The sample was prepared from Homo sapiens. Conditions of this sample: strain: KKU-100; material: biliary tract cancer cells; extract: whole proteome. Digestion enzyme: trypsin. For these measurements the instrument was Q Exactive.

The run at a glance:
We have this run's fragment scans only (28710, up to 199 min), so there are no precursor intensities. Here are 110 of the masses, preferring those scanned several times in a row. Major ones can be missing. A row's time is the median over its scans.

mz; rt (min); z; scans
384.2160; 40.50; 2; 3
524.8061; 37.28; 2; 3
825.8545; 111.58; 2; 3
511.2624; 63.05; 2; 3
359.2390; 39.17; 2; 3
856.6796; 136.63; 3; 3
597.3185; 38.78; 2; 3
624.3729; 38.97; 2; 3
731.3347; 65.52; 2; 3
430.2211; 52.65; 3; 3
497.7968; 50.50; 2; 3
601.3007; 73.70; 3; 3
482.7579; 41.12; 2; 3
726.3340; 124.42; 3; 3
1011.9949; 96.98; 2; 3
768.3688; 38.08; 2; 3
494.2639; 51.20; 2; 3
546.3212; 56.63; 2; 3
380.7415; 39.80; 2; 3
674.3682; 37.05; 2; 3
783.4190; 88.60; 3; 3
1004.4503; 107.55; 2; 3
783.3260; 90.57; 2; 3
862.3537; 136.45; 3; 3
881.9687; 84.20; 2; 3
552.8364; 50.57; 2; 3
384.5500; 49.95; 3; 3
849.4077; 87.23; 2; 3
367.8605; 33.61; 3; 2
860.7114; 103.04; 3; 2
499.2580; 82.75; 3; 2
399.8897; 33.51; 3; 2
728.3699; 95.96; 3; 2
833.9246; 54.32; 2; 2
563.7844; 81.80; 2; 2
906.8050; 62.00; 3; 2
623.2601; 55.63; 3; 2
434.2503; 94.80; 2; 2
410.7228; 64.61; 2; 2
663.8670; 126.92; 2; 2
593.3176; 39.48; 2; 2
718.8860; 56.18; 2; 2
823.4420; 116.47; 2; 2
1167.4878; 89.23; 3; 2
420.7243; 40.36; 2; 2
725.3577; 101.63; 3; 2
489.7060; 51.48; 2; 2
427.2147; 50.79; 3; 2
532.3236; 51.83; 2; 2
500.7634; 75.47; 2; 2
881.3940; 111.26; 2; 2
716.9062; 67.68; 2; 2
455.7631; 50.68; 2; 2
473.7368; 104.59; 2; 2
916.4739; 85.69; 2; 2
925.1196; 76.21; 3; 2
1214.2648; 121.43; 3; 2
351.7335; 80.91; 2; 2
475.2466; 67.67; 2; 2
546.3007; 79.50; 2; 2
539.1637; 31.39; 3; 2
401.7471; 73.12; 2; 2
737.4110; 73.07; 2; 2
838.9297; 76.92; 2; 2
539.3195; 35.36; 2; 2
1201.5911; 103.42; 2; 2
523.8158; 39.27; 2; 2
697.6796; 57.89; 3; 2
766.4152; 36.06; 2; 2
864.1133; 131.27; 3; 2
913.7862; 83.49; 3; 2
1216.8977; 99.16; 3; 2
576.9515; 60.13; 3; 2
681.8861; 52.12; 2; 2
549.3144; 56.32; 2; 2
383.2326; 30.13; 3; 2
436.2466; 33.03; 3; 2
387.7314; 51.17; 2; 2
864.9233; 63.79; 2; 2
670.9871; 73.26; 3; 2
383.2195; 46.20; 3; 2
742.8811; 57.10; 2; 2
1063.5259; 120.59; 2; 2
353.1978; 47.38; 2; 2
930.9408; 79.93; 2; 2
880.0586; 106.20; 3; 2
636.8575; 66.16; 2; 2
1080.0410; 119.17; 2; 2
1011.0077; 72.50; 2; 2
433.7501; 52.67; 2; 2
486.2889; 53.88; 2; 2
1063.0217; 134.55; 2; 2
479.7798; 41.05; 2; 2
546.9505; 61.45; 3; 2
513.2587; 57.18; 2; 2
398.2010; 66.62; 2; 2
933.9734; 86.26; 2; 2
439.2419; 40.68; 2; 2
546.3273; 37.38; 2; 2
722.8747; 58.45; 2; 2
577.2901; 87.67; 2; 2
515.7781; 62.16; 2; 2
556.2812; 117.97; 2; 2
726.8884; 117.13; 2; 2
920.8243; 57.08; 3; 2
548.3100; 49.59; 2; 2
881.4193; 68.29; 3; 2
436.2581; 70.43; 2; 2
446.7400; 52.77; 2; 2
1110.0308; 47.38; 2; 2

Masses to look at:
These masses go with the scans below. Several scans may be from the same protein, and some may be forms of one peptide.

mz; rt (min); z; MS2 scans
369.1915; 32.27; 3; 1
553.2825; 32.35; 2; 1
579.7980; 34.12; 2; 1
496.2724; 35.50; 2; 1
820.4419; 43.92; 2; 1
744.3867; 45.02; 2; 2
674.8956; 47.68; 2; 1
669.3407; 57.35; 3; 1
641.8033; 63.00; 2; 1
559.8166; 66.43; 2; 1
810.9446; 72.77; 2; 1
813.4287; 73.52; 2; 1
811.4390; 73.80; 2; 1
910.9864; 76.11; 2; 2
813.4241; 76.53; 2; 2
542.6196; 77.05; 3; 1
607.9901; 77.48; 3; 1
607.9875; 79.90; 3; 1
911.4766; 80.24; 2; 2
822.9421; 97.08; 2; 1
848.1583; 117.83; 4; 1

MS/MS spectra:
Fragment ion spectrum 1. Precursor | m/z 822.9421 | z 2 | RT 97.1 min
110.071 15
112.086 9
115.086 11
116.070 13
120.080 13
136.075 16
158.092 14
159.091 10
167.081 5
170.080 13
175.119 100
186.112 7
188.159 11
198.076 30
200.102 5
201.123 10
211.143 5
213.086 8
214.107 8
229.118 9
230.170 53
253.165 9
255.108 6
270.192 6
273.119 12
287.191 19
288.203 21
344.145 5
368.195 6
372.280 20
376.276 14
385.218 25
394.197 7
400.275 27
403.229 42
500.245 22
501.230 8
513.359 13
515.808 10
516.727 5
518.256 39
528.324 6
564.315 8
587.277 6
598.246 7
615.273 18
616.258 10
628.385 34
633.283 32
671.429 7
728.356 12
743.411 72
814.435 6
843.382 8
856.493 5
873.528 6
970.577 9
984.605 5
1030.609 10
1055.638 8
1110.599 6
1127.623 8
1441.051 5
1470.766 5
Explained peaks:
y1	175.12
b5	743.41
intact tag	230.17
y3	403.23
y4	518.26
b4	628.39
y5	633.28
b2	400.28
y3-18	385.22
y4-18	500.25
a2	372.28
b1	287.19
y5-18	615.27
y1-17	158.09
b3	513.36
y2-17	273.12
y5-17	616.26
internal-LD-28	201.12
internal-LD	229.12
immonium R-17	112.09
b8	1127.62
y4-17	501.23
b8^2	564.32
internal-LR	270.19
b8-17	1110.60
internal-LDD	344.15
b6	856.49
b11	1470.77
Top hit: (tmt)-GLLDDLRN(deam)DLDR
Match confidence: 99%
Runners-up: none found
From: Cytoskeleton-associated protein 4 (CKAP4, Q07065)

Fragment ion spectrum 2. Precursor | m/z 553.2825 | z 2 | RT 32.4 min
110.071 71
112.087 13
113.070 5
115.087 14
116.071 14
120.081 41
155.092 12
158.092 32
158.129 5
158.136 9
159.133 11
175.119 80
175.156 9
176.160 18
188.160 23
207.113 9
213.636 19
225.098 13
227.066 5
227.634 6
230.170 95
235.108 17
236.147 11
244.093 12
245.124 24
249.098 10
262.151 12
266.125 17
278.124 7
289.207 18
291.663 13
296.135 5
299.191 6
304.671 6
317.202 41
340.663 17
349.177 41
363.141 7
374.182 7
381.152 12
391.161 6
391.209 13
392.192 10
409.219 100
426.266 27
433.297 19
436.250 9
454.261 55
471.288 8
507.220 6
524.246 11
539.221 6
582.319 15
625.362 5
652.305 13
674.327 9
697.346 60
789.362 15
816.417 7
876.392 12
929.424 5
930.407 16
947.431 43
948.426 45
Explained peaks:
y3	409.22
intact tag	230.17
y1	175.12
immonium H	110.07
b4	697.35
b2	454.26
b1	317.20
b4^2	349.18
immonium F	120.08
y1-17	158.09
a2	426.27
y2-17	245.12
a1	289.21
internal-HQ	266.13
b4-17^2	340.66
internal-FS	235.11
y6	789.36
b3	582.32
y5	652.31
immonium R-17	112.09
y3-18	391.21
internal-HQD	381.15
internal-QD	244.09
y2	262.15
y4	524.25
y3-17	392.19
internal-FS-28	207.11
b2-18	436.25
y4-17	507.22
internal-QDF	391.16
Top hit: (tmt)-SHQDFSR
Match confidence: 99%
Runners-up: none found
From: Cytoskeleton-associated protein 4 (CKAP4, Q07065)

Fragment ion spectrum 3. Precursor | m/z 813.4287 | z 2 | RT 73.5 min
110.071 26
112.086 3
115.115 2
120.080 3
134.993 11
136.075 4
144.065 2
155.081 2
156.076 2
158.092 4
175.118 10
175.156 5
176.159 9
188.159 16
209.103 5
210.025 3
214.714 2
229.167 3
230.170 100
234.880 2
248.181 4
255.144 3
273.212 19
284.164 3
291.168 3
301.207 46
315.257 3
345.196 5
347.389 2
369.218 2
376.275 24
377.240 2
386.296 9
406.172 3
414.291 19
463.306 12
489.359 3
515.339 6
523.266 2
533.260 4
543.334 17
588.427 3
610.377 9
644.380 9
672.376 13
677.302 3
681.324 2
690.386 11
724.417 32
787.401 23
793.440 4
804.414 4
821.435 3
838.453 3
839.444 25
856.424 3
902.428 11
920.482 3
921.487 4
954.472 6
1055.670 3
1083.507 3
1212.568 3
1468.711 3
Explained peaks:
intact tag	230.17
b1	301.21
y4	724.42
y5	839.44
y1	376.28
b5	787.40
a1	273.21
b2	414.29
b3	543.33
b4	672.38
y2	463.31
b6	902.43
a2	386.30
a4	644.38
y3	610.38
a3	515.34
y6	954.47
y7-18^2	533.26
precursor-18^2	804.41
y7	1083.51
immonium F	120.08
y5-18	821.44
Top hit: (tmt)-AIEEN(deam)N(deam)NFSK(tmt)
Match confidence: 65%
Runners-up: (tmt)-ALEEN(deam)N(deam)NFSK(tmt) (confidence 35%)
From: Stathmin (STMN1, P16949) (or a close relative)

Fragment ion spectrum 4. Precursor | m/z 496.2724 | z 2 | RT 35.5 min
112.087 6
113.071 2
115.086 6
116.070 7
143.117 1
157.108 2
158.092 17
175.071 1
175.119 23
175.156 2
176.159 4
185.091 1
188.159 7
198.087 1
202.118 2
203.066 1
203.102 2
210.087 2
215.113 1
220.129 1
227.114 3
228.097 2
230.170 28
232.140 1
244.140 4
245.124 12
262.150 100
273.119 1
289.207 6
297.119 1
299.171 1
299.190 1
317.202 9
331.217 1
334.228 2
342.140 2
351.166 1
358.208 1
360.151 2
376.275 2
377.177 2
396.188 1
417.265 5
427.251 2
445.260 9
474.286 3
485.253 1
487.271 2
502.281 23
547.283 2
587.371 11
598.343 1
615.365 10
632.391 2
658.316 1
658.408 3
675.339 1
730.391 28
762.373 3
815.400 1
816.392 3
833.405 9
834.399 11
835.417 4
Explained peaks:
y2	262.15
intact tag	230.17
b5	730.39
y1	175.12
b3	502.28
y1-17	158.09
y2-17	245.12
a4	587.37
b4	615.37
b2	445.26
b1	317.20
immonium R-17	112.09
a1	289.21
a2	417.27
y2-18	244.14
a3	474.29
y3-17	360.15
y5	547.28
precursor-18^2	487.27
y3	377.18
y1-18	157.11
b2-18	427.25
internal-DS	203.07
b4-17	598.34
b3-17	485.25
y6-17	658.32
internal-DS-28	175.07
internal-QGL	299.17
y6	675.34
Top hit: (tmt)-SQGLDSR
Match confidence: 99%
Runners-up: none found
From: Cytoskeleton-associated protein 4 (CKAP4, Q07065)

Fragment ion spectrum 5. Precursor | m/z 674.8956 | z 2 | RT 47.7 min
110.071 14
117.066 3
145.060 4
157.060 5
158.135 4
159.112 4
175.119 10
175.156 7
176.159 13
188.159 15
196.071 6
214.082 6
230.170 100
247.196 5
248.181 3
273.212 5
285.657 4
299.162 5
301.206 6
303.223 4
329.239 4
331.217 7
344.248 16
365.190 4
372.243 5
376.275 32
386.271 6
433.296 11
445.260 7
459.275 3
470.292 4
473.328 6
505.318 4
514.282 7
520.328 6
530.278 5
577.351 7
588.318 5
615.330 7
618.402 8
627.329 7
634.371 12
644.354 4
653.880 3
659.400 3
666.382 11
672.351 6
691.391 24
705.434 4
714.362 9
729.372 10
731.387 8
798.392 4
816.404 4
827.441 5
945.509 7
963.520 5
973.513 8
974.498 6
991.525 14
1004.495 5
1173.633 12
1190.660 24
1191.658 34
Explained peaks:
intact tag	230.17
y1	376.28
precursor-17^2	666.38
b4-17	714.36
b4	731.39
y3	618.40
b6	973.51
y6-18	945.51
b3-17	627.33
b1	386.27
b5-17	827.44
y6	963.52
y4	705.43
b3	644.35
y2	505.32
Top hit: (tmt)-REESLEK(tmt)
Match confidence: 95%
Runners-up: none found
From: Nuclear pore complex protein Nup133 (NUP133, Q8WUM0)

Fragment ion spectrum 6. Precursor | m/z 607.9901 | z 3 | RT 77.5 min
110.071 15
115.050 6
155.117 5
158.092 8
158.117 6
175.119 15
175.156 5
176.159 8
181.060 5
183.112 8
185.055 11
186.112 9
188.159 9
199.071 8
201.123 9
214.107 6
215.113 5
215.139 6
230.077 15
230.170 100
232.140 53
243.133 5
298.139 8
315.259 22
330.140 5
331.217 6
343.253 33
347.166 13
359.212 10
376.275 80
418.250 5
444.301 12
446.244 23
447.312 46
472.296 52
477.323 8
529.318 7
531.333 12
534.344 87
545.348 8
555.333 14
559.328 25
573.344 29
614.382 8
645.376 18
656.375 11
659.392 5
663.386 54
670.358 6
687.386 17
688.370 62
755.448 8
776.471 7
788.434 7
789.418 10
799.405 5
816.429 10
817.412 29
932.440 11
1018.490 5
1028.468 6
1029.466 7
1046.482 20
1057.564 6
Explained peaks:
intact tag	230.17
y3	534.34
y1	376.28
b4	688.37
y4	663.39
b2	472.30
y2	447.31
b1	343.25
b5	817.41
b3	573.34
a1	315.26
b7	1046.48
y4-18	645.38
internal-N(deam)N	230.08
b3-18	555.33
a2	444.30
b6	932.44
a5	789.42
a3	545.35
y5	776.47
b7-18 13C	1029.47
b4-18	670.36
b7-18	1028.47
internal-LE-28	215.14
internal-LE	243.13
a7	1018.49
b5-18	799.41
Top hit: (tmt)-IETN(deam)EN(deam)NLESAK(tmt)
Match confidence: 90%
Runners-up: (tmt)-IETN(deam)ENN(deam)LESAK(tmt) (confidence 10%)
From: Cytoskeleton-associated protein 4 (CKAP4, Q07065)

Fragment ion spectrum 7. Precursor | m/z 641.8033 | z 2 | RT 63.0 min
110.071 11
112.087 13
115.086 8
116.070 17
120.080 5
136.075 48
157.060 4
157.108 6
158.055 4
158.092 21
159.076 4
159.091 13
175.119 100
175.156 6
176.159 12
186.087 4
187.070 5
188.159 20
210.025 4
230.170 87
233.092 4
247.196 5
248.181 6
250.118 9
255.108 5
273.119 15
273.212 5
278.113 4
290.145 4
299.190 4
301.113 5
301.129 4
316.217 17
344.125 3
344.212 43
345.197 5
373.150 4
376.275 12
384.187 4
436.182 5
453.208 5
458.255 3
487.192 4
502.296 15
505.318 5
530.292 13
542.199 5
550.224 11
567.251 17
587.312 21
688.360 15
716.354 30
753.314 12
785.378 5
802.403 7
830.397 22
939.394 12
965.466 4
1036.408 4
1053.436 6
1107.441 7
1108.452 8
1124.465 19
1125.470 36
Explained peaks:
y1	175.12
intact tag	230.17
immonium Y	136.08
b1	344.21
b4	716.35
b5	830.40
y1-17	158.09
b3	587.31
y4	567.25
a1	316.22
a2	502.30
a4	688.36
y2-17	273.12
immonium W	159.09
immonium R-17	112.09
b2	530.29
y6	753.31
y7	939.39
y4-17	550.22
internal-NY-28	250.12
a5	802.40
y1-18	157.11
y3-17	436.18
internal-GEN	301.11
y3	453.21
internal-GE	187.07
y2	290.15
internal-WGE	373.15
internal-NY	278.11
internal-WGEN	487.19
internal-GE-28	159.08
Top hit: (tmt)-NWGENYDR
Match confidence: 99%
Runners-up: none found
From: Molybdate-anion transporter (MFSD5, Q6N075)

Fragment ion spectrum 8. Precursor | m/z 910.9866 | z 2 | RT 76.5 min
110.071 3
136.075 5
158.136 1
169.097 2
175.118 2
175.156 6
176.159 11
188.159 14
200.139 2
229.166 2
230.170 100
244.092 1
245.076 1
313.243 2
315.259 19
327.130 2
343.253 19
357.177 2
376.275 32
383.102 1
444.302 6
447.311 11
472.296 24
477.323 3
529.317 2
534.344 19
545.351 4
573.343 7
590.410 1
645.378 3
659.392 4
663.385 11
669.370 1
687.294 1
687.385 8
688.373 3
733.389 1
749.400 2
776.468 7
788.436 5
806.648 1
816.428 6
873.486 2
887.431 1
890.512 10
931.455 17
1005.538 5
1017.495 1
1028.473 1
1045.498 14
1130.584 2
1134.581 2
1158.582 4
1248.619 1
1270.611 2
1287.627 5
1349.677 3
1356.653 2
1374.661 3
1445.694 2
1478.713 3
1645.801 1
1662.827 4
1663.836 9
Relative to scan 6, this peptide measures about 0.99 Da lighter. Shared peaks include that scan's b1, b2, b3, y1, y2, y3, y4 and y5. Shifted by that mass: scan 6's b4 to 687.39, b5 to 816.43, b6 to 931.46, b7 to 1045.50.
Explained peaks:
intact tag	230.17
y1	376.28
b2	472.30
b1	343.25
y3	534.34
a1	315.26
b6	931.46
b7	1045.50
y2	447.31
y4	663.39
y6	890.51
b4	687.39
b3	573.34
y5	776.47
a2	444.30
b5	816.43
b9	1287.63
y7	1005.54
a5	788.44
a4	659.39
b8	1158.58
a3	545.35
b10	1374.66
y11	1478.71
y4-18	645.38
y10	1349.68
b10-18	1356.65
a8	1130.58
y8	1134.58
internal-NLE	357.18
y6-17	873.49
b11	1445.69
b4-18	669.37
internal-NE	244.09
y9	1248.62
internal-EN(deam)	245.08
b7-17	1028.47
Top hit: (tmt)-IETNEN(deam)NLESAK(tmt)
Match confidence: 99%
Runners-up: none found
From: Cytoskeleton-associated protein 4 (CKAP4, Q07065)

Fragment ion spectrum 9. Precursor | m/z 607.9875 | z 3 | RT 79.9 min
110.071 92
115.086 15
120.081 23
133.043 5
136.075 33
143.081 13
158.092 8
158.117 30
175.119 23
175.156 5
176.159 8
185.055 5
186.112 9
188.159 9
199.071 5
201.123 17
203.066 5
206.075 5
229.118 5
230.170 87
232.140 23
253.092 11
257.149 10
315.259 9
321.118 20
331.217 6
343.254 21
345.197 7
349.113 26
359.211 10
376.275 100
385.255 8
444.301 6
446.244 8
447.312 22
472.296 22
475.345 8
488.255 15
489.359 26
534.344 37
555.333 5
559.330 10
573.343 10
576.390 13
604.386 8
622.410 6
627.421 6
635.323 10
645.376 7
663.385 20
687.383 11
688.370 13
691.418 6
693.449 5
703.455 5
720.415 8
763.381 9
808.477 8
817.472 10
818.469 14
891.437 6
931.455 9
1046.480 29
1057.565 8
The same precursor as scan 6, but 2 min later. A modification may sit on another residue here, which would move the fragments between the two sites. Shared peaks include scan 6's b2, b3, b4, b7, y1, y2, y3 and y4.
Explained peaks:
y1	376.28
intact tag	230.17
y3	534.34
b7	1046.48
y2	447.31
b2	472.30
b1	343.25
y4	663.39
b4	688.37
b3	573.34
a1	315.26
b6	931.46
y4-18	645.38
a2	444.30
b3-18	555.33
Top hit: (tmt)-IETN(deam)ENN(deam)LESAK(tmt)
Match confidence: 55%
Runners-up: (tmt)-IETNEN(deam)N(deam)LESAK(tmt) (confidence 35%)
From: Cytoskeleton-associated protein 4 (CKAP4, Q07065)

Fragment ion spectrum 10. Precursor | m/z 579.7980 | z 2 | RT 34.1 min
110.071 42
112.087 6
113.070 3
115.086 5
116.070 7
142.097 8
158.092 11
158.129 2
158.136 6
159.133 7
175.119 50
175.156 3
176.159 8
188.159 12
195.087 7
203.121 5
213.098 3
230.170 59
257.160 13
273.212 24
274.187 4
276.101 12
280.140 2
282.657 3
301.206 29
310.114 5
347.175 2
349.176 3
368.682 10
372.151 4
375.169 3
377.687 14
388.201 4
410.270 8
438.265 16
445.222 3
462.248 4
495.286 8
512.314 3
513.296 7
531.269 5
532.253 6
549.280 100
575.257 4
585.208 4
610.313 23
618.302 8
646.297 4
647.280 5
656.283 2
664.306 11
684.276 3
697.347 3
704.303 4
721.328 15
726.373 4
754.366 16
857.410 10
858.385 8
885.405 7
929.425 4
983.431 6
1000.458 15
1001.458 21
Explained peaks:
y5	549.28
intact tag	230.17
y1	175.12
immonium H	110.07
b1	301.21
a1	273.21
b4	610.31
b6	754.37
b2	438.27
y7	721.33
b6^2	377.69
y2-17	257.16
internal-SGM	276.10
y1-17	158.09
y6	664.31
a7	857.41
b6-18^2	368.68
a2	410.27
b3	495.29
y8	858.39
b7	885.41
internal-HG	195.09
immonium R-17	112.09
y5-17	532.25
internal-HGN(deam)	310.11
y6-17	647.28
y5-18	531.27
y4	462.25
y6-18	646.30
y3-17	388.20
y7-17	704.30
y2	274.19
a6	726.37
internal-SGMV	375.17
b5	697.35
y4-17	445.22
b5^2	349.18
Top hit: (tmt)-AHGN(deam)SGMVR
Match confidence: 99%
Runners-up: none found
From: Large ribosomal subunit protein eL33 (RPL35A, P18077)

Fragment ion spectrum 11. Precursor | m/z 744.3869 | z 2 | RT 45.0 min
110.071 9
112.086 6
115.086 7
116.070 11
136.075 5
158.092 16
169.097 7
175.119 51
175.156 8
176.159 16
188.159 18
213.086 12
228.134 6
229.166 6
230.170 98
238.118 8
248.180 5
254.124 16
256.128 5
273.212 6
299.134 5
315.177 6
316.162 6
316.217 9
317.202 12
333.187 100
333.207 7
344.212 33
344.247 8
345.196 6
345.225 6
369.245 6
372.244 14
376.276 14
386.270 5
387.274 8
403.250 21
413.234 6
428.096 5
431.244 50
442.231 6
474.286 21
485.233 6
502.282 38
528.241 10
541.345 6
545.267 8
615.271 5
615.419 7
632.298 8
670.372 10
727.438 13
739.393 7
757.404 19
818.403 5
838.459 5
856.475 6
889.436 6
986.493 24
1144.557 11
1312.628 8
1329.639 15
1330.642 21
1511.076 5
Explained peaks:
y3	333.19
intact tag	230.17
y1	175.12
b2	431.24
b3	502.28
b1	344.21
y10	986.49
a3	474.29
a2	403.25
b6	757.40
y1-17	158.09
internal-PD	213.09
y12	1144.56
y5-17	528.24
b5	670.37
a1	316.22
y6	632.30
internal-SAP-18	238.12
y5	545.27
b6-18	739.39
internal-AP	169.10
b7	856.48
y3-17	316.16
immonium R-17	112.09
y10-17^2	485.23
internal-PASVS	442.23
y9	889.44
y3-18	315.18
b2-18	413.23
internal-SAP	256.13
y8	818.40
y6-17	615.27
b7-18	838.46
Top hit: (tmt)-NSAPASVSPDGTR
Match confidence: 99%
Runners-up: none found
From: Dedicator of cytokinesis protein 4 (DOCK4, Q8N1I0)

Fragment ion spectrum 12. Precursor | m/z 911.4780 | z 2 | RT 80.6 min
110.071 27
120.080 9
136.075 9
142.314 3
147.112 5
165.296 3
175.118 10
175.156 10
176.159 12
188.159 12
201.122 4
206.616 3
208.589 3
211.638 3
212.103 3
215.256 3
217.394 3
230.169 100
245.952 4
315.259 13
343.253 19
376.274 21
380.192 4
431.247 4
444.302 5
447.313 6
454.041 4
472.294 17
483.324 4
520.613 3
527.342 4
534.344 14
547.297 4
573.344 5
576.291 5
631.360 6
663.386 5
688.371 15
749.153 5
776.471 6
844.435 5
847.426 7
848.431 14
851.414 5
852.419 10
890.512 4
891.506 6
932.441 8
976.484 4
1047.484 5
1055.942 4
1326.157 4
The same neutral mass as scan 6, in a different charge state, but 3 min later. Shared peaks include that scan's b3, b4, b6, y1, y2, y3, y4 and y5.
Explained peaks:
intact tag	230.17
y1	376.27
b1	343.25
b2	472.29
b4	688.37
y3	534.34
a1	315.26
b6	932.44
y2	447.31
y5	776.47
a2	444.30
b3	573.34
y4	663.39
y6	890.51
Top hit: (tmt)-IETN(deam)EN(deam)NLESAK(tmt)
Match confidence: 98%
Runners-up: none found
From: Cytoskeleton-associated protein 4 (CKAP4, Q07065)

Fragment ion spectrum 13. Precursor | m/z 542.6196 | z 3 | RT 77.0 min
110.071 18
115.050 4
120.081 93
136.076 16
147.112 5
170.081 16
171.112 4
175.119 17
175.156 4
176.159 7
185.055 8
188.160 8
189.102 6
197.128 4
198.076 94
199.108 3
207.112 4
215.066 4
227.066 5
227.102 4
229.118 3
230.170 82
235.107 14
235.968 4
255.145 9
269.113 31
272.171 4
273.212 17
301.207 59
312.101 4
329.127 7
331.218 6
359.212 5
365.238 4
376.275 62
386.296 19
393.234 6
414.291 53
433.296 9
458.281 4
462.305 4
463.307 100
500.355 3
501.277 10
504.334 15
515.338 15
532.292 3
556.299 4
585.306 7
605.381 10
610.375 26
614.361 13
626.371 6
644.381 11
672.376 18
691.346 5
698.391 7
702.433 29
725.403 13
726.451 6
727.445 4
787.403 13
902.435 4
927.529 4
Explained peaks:
y2	463.31
immonium F	120.08
intact tag	230.17
y1	376.28
b1	301.21
b2	414.29
y3	610.38
a2	386.30
b4	672.38
a1	273.21
a3	515.34
internal-FS	235.11
b5	787.40
y4	725.40
a4	644.38
internal-FS-28	207.11
Top hit: (tmt)-AIEEN(deam)NN(deam)FSK(tmt)
Match confidence: 55%
Runners-up: (tmt)-ALEEN(deam)NN(deam)FSK(tmt) (confidence 30%); (tmt)-AIEEN(deam)N(deam)NFSK(tmt) (confidence 15%)
From: Stathmin (STMN1, P16949) (or a close relative)

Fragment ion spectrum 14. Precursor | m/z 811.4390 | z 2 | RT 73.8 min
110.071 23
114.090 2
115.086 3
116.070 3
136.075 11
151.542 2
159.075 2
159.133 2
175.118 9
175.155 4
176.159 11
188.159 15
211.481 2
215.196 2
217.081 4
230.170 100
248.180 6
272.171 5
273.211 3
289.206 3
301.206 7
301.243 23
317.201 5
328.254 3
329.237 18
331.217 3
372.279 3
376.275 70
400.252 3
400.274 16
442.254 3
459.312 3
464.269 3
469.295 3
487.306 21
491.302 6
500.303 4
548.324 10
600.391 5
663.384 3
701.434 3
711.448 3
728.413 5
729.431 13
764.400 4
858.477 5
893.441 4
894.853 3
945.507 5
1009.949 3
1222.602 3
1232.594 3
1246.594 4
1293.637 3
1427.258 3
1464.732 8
Explained peaks:
intact tag	230.17
y1	376.28
a1	301.24
b3	487.31
b1	329.24
b2	400.27
b5	729.43
y3	548.32
y2	491.30
b4	600.39
b6	858.48
b7	945.51
b10	1246.59
internal-ES	217.08
y6	893.44
y5	764.40
y9	1222.60
y10	1293.64
a3	459.31
b3-18	469.30
a5	701.43
a2	372.28
internal-AS	159.08
Top hit: (tmt)-VASLEESEGN(deam)K(tmt)
Match confidence: 99%
Runners-up: none found
From: Cytoskeleton-associated protein 4 (CKAP4, Q07065)

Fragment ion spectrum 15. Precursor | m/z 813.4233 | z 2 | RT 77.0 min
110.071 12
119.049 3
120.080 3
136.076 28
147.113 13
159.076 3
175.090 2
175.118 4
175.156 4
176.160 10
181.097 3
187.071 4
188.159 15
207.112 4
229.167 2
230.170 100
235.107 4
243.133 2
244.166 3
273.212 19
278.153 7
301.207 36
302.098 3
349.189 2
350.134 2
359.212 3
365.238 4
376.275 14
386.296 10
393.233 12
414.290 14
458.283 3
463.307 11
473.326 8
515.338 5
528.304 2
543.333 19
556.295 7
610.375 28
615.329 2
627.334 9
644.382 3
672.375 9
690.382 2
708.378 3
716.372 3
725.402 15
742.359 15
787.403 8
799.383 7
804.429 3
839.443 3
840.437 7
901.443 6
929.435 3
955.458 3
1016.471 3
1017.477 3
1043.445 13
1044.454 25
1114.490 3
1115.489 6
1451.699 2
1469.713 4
Explained peaks:
intact tag	230.17
b1	301.21
y3	610.38
a1	273.21
b3	543.33
y4	725.40
b2	414.29
y1	376.28
y2	463.31
a2	386.30
b4	672.38
b5	787.40
b6	901.44
a3	515.34
b7 13C	1017.48
immonium F	120.08
y5	839.44
b7	1016.47
a4	644.38
y4-17	708.38
internal-N(deam)FS	350.13
Top hit: (tmt)-AIEEN(deam)NN(deam)FSK(tmt)
Match confidence: 60%
Runners-up: (tmt)-ALEEN(deam)NN(deam)FSK(tmt) (confidence 30%); (tmt)-AIEENN(deam)N(deam)FSK(tmt) (confidence 10%)
From: Stathmin (STMN1, P16949) (or a close relative)

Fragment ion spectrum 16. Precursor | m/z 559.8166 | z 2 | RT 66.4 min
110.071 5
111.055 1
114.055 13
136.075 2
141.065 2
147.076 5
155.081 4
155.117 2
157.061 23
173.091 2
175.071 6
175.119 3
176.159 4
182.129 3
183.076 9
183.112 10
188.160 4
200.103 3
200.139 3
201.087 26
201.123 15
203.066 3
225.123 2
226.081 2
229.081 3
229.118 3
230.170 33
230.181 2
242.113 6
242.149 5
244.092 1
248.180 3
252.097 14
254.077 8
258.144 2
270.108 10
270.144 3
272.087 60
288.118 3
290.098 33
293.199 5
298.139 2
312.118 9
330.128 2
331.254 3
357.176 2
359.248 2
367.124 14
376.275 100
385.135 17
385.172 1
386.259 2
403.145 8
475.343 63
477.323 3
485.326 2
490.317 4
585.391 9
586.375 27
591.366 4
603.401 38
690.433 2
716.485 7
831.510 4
Explained peaks:
y1	376.28
y2	475.34
internal-SSD-18	272.09
y3	603.40
intact tag	230.17
internal-SSD	290.10
y3-17	586.38
b2	201.09
internal-SS-18	157.06
b4-18	385.14
internal-DI-28	201.12
b1	114.06
b3-18	270.11
y3-18	585.39
b2-18	183.08
b4	403.15
y4	716.49
internal-SS	175.07
internal-IQ	242.15
internal-SS-28	147.08
y5	831.51
internal-SD	203.07
b3	288.12
internal-DI	229.12
y1-17	359.25
internal-DIQ	357.18
a2	173.09
Top hit: (ac)-ASSDIQVK(tmt)
Match confidence: 99%
Runners-up: none found
From: Stathmin (STMN1, P16949)

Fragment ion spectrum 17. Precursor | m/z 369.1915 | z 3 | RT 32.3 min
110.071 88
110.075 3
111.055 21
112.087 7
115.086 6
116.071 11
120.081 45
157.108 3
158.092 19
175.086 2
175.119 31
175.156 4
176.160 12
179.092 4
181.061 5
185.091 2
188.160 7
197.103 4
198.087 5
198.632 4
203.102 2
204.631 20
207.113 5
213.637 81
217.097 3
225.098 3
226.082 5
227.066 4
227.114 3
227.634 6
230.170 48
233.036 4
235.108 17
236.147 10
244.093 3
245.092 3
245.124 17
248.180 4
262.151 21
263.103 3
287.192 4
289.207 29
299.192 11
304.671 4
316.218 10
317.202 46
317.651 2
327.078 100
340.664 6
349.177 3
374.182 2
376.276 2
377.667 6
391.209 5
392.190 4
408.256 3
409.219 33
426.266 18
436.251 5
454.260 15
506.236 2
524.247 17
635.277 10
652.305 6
The same neutral mass as scan 2, at another charge and at about the same time. Recurring here: that scan's b1, b2, b4^2, y1, y2, y3, y4 and y5.
Explained peaks:
immonium H	110.07
intact tag	230.17
b1	317.20
immonium F	120.08
y3	409.22
y1	175.12
a1	289.21
y2	262.15
y1-17	158.09
a2	426.27
y2-17	245.12
y4	524.25
internal-FS	235.11
b2	454.26
y5-17	635.28
immonium R-17	112.09
b2^2	227.63
y5	652.31
b4-17^2	340.66
b2-18	436.25
internal-FS-28	207.11
y3-18	391.21
y3-17	392.19
internal-DF	263.10
internal-QD	244.09
internal-FS-18	217.10
b4^2	349.18
y1-18	157.11
y5-18^2	317.65
y4-18	506.24
Top hit: (tmt)-SHQDFSR
Match confidence: 99%
Runners-up: none found
From: Cytoskeleton-associated protein 4 (CKAP4, Q07065)

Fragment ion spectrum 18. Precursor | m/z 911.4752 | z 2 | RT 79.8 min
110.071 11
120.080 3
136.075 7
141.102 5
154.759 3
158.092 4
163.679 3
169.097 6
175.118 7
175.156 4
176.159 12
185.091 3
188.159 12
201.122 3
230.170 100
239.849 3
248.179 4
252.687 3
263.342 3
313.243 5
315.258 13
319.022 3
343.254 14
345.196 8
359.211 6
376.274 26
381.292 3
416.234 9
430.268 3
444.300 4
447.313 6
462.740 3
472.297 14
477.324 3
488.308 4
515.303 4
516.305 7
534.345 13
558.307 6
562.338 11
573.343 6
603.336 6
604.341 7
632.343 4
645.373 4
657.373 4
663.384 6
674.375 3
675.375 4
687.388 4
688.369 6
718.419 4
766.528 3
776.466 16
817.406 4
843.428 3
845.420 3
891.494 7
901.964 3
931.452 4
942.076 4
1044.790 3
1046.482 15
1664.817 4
The same precursor as scan 12. A modification may sit on another residue here, which would move the fragments between the two sites. Recurring here: that scan's b2, b3, b4, y1, y2, y3, y4 and y5.
Explained peaks:
intact tag	230.17
y1	376.27
y5	776.47
b7	1046.48
b2	472.30
b1	343.25
y3	534.35
a1	315.26
y6	891.49
y2	447.31
y4	663.38
b3	573.34
b4	688.37
y4-18	645.37
a2	444.30
b5	817.41
b6	931.45
Top hit: (tmt)-IETN(deam)ENN(deam)LESAK(tmt)
Match confidence: 90%
Runners-up: (tmt)-IETNEN(deam)N(deam)LESAK(tmt) (confidence 5%)
From: Cytoskeleton-associated protein 4 (CKAP4, Q07065)

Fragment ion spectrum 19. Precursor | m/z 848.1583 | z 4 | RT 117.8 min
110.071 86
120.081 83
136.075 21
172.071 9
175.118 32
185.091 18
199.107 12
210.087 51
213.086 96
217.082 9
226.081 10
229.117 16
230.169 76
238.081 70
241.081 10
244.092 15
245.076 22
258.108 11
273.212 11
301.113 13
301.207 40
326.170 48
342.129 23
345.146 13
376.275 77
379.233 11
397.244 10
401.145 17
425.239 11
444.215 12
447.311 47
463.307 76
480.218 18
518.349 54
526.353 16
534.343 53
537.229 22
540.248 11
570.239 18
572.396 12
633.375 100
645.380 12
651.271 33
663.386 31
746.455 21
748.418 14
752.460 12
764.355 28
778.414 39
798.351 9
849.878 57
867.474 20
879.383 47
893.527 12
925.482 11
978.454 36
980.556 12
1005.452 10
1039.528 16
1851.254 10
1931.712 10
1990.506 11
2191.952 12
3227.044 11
Explained peaks:
immonium F	120.08
y1	376.28
y2	463.31
intact tag	230.17
b13^2	849.88
y3	534.34
internal-PDL	326.17
y5	778.41
y4	663.39
internal-PED	342.13
b6	867.47
internal-PEDID	570.24
b3	526.35
y7	1039.53
y4-18	645.38
b7	980.56
b6-18^2	425.24
y6	925.48
b16^2	1005.45
Top hit: APK(tmt)PEDIDEEDDDVPDLVENFDEASK(tmt)
Match confidence: 99%
Runners-up: none found
From: Transcription factor BTF3 homolog 4 (BTF3L4, Q96K17)

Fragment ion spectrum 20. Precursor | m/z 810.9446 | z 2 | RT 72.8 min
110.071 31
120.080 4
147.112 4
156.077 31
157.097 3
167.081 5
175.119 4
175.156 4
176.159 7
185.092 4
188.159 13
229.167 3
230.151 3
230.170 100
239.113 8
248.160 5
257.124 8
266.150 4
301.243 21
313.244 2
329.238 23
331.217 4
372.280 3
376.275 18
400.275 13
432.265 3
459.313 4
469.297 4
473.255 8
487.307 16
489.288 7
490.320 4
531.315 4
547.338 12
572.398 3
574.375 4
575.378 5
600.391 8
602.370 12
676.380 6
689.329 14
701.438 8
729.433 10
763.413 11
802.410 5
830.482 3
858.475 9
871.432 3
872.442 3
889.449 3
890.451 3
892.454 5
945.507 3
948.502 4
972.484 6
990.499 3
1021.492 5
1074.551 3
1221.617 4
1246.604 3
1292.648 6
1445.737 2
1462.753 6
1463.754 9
Compared with scan 14, this peptide measures about 0.99 Da lighter. Shared peaks include scan 14's b1, b2, b3, b4, b5, b6, b7 and y1. Shifted by that mass: that scan's y2 to 490.32, y3 to 547.34, y5 to 763.41, y6 to 892.45, y9 to 1221.62.
Explained peaks:
intact tag	230.17
b1	329.24
a1	301.24
y1	376.28
b3	487.31
b2	400.28
y3	547.34
y5	763.41
b5	729.43
b6	858.48
b4	600.39
a5	701.44
y10	1292.65
y4	676.38
y7	1021.49
y6	892.45
a3	459.31
y2	490.32
y9	1221.62
b3-18	469.30
a6	830.48
a2	372.28
b7	945.51
b8	1074.55
a4	572.40
Top hit: (tmt)-VASLEESEGNK(tmt)
Match confidence: 99%
Runners-up: none found
From: Cytoskeleton-associated protein 4 (CKAP4, Q07065)

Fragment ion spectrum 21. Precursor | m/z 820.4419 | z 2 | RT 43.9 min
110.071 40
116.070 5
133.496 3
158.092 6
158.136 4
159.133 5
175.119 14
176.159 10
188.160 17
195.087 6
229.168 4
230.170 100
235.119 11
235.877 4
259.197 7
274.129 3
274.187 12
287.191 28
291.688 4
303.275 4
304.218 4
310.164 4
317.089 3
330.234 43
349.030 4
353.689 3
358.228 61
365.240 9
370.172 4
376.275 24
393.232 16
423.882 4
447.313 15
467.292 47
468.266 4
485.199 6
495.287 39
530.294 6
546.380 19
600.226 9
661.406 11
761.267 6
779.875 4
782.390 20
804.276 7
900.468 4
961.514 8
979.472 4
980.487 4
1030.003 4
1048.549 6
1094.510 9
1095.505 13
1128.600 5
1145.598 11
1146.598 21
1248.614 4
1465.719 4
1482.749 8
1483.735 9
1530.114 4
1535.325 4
Explained peaks:
intact tag	230.17
b2	358.23
a3	467.29
a2	330.23
immonium H	110.07
b3	495.29
b1	287.19
y1	376.28
y3	546.38
y2	447.31
internal-HP	235.12
y4	661.41
y10	1145.60
b10	1094.51
y8	961.51
a1	259.20
y9	1048.55
internal-PSGGAD	485.20
internal-PSGGA	370.17
b9	979.47
Top hit: (tmt)-GAHPSGGADDVAK(tmt)
Match confidence: 99%
Runners-up: none found
From: Cytoskeleton-associated protein 4 (CKAP4, Q07065)

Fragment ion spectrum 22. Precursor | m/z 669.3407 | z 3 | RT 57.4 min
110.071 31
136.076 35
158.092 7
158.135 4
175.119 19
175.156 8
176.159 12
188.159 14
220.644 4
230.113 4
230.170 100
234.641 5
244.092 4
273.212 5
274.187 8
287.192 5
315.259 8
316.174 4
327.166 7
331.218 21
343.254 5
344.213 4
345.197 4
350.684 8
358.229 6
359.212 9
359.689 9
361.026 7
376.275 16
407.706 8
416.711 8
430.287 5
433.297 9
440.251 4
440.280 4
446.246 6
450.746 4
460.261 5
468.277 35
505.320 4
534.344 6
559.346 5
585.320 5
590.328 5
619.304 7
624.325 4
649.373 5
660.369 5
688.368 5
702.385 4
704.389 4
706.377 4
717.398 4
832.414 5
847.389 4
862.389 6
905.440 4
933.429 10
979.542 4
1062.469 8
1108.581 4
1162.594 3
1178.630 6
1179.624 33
Explained peaks: no ion series assigned
Top hit: unassigned
Seems to contain ions of: (tmt)-THYSNIEANESEEVR (3+, m/z 669.66): y1 175.12, y2 274.19, b2 468.28, y5 619.30, b5 832.41, y7 862.39, y8 933.43, y9 1062.47

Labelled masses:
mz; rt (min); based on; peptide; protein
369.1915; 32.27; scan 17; (tmt)-SHQDFSR; CKAP4
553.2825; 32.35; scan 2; (tmt)-SHQDFSR; CKAP4
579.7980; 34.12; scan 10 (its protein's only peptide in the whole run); (tmt)-AHGN(deam)SGMVR; RPL35A (rests on one peptide)
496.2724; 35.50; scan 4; (tmt)-SQGLDSR; CKAP4
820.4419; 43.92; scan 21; (tmt)-GAHPSGGADDVAK(tmt); CKAP4
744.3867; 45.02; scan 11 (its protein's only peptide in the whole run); (tmt)-NSAPASVSPDGTR; DOCK4 (rests on one peptide)
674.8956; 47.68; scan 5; (tmt)-REESLEK(tmt); NUP133
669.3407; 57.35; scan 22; no label; -
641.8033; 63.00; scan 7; (tmt)-NWGENYDR; MFSD5
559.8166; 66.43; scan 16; (ac)-ASSDIQVK(tmt); STMN1
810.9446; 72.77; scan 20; (tmt)-VASLEESEGNK(tmt); CKAP4
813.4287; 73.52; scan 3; (tmt)-AIEEN(deam)N(deam)NFSK(tmt) (I or L uncertain); STMN1 (or a close relative)
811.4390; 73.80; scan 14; (tmt)-VASLEESEGN(deam)K(tmt); CKAP4
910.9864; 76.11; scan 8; (tmt)-IETNEN(deam)NLESAK(tmt); CKAP4
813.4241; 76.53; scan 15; (tmt)-AIEEN(deam)NN(deam)FSK(tmt) (site uncertain); STMN1 (or a close relative)
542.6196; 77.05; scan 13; (tmt)-AIEEN(deam)NN(deam)FSK(tmt) (site uncertain); STMN1 (or a close relative)
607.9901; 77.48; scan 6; (tmt)-IETN(deam)EN(deam)NLESAK(tmt) (site uncertain); CKAP4
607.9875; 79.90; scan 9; (tmt)-IETN(deam)ENN(deam)LESAK(tmt) (site uncertain); CKAP4
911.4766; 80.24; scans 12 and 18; (tmt)-IETN(deam)EN(deam)NLESAK(tmt); CKAP4
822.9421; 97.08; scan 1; (tmt)-GLLDDLRN(deam)DLDR; CKAP4
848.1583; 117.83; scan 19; APK(tmt)PEDIDEEDDDVPDLVENFDEASK(tmt); BTF3L4

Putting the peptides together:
- Scans 1, 2, 4, 6, 8, 9, 12, 14, 17, 18, 20 and 21: 6 peptides of Cytoskeleton-associated protein 4 (CKAP4, Q07065). These scans cover residues 22-34, 140-146, 273-283, 406-412 and 567-590 of its 602 residues.
- Scans 3, 13, 15 and 16: 2 peptides of Stathmin (STMN1, P16949). These scans cover residues 2-9 and 86-95 of its 149 residues. 1 of the peptides could also come from a close relative.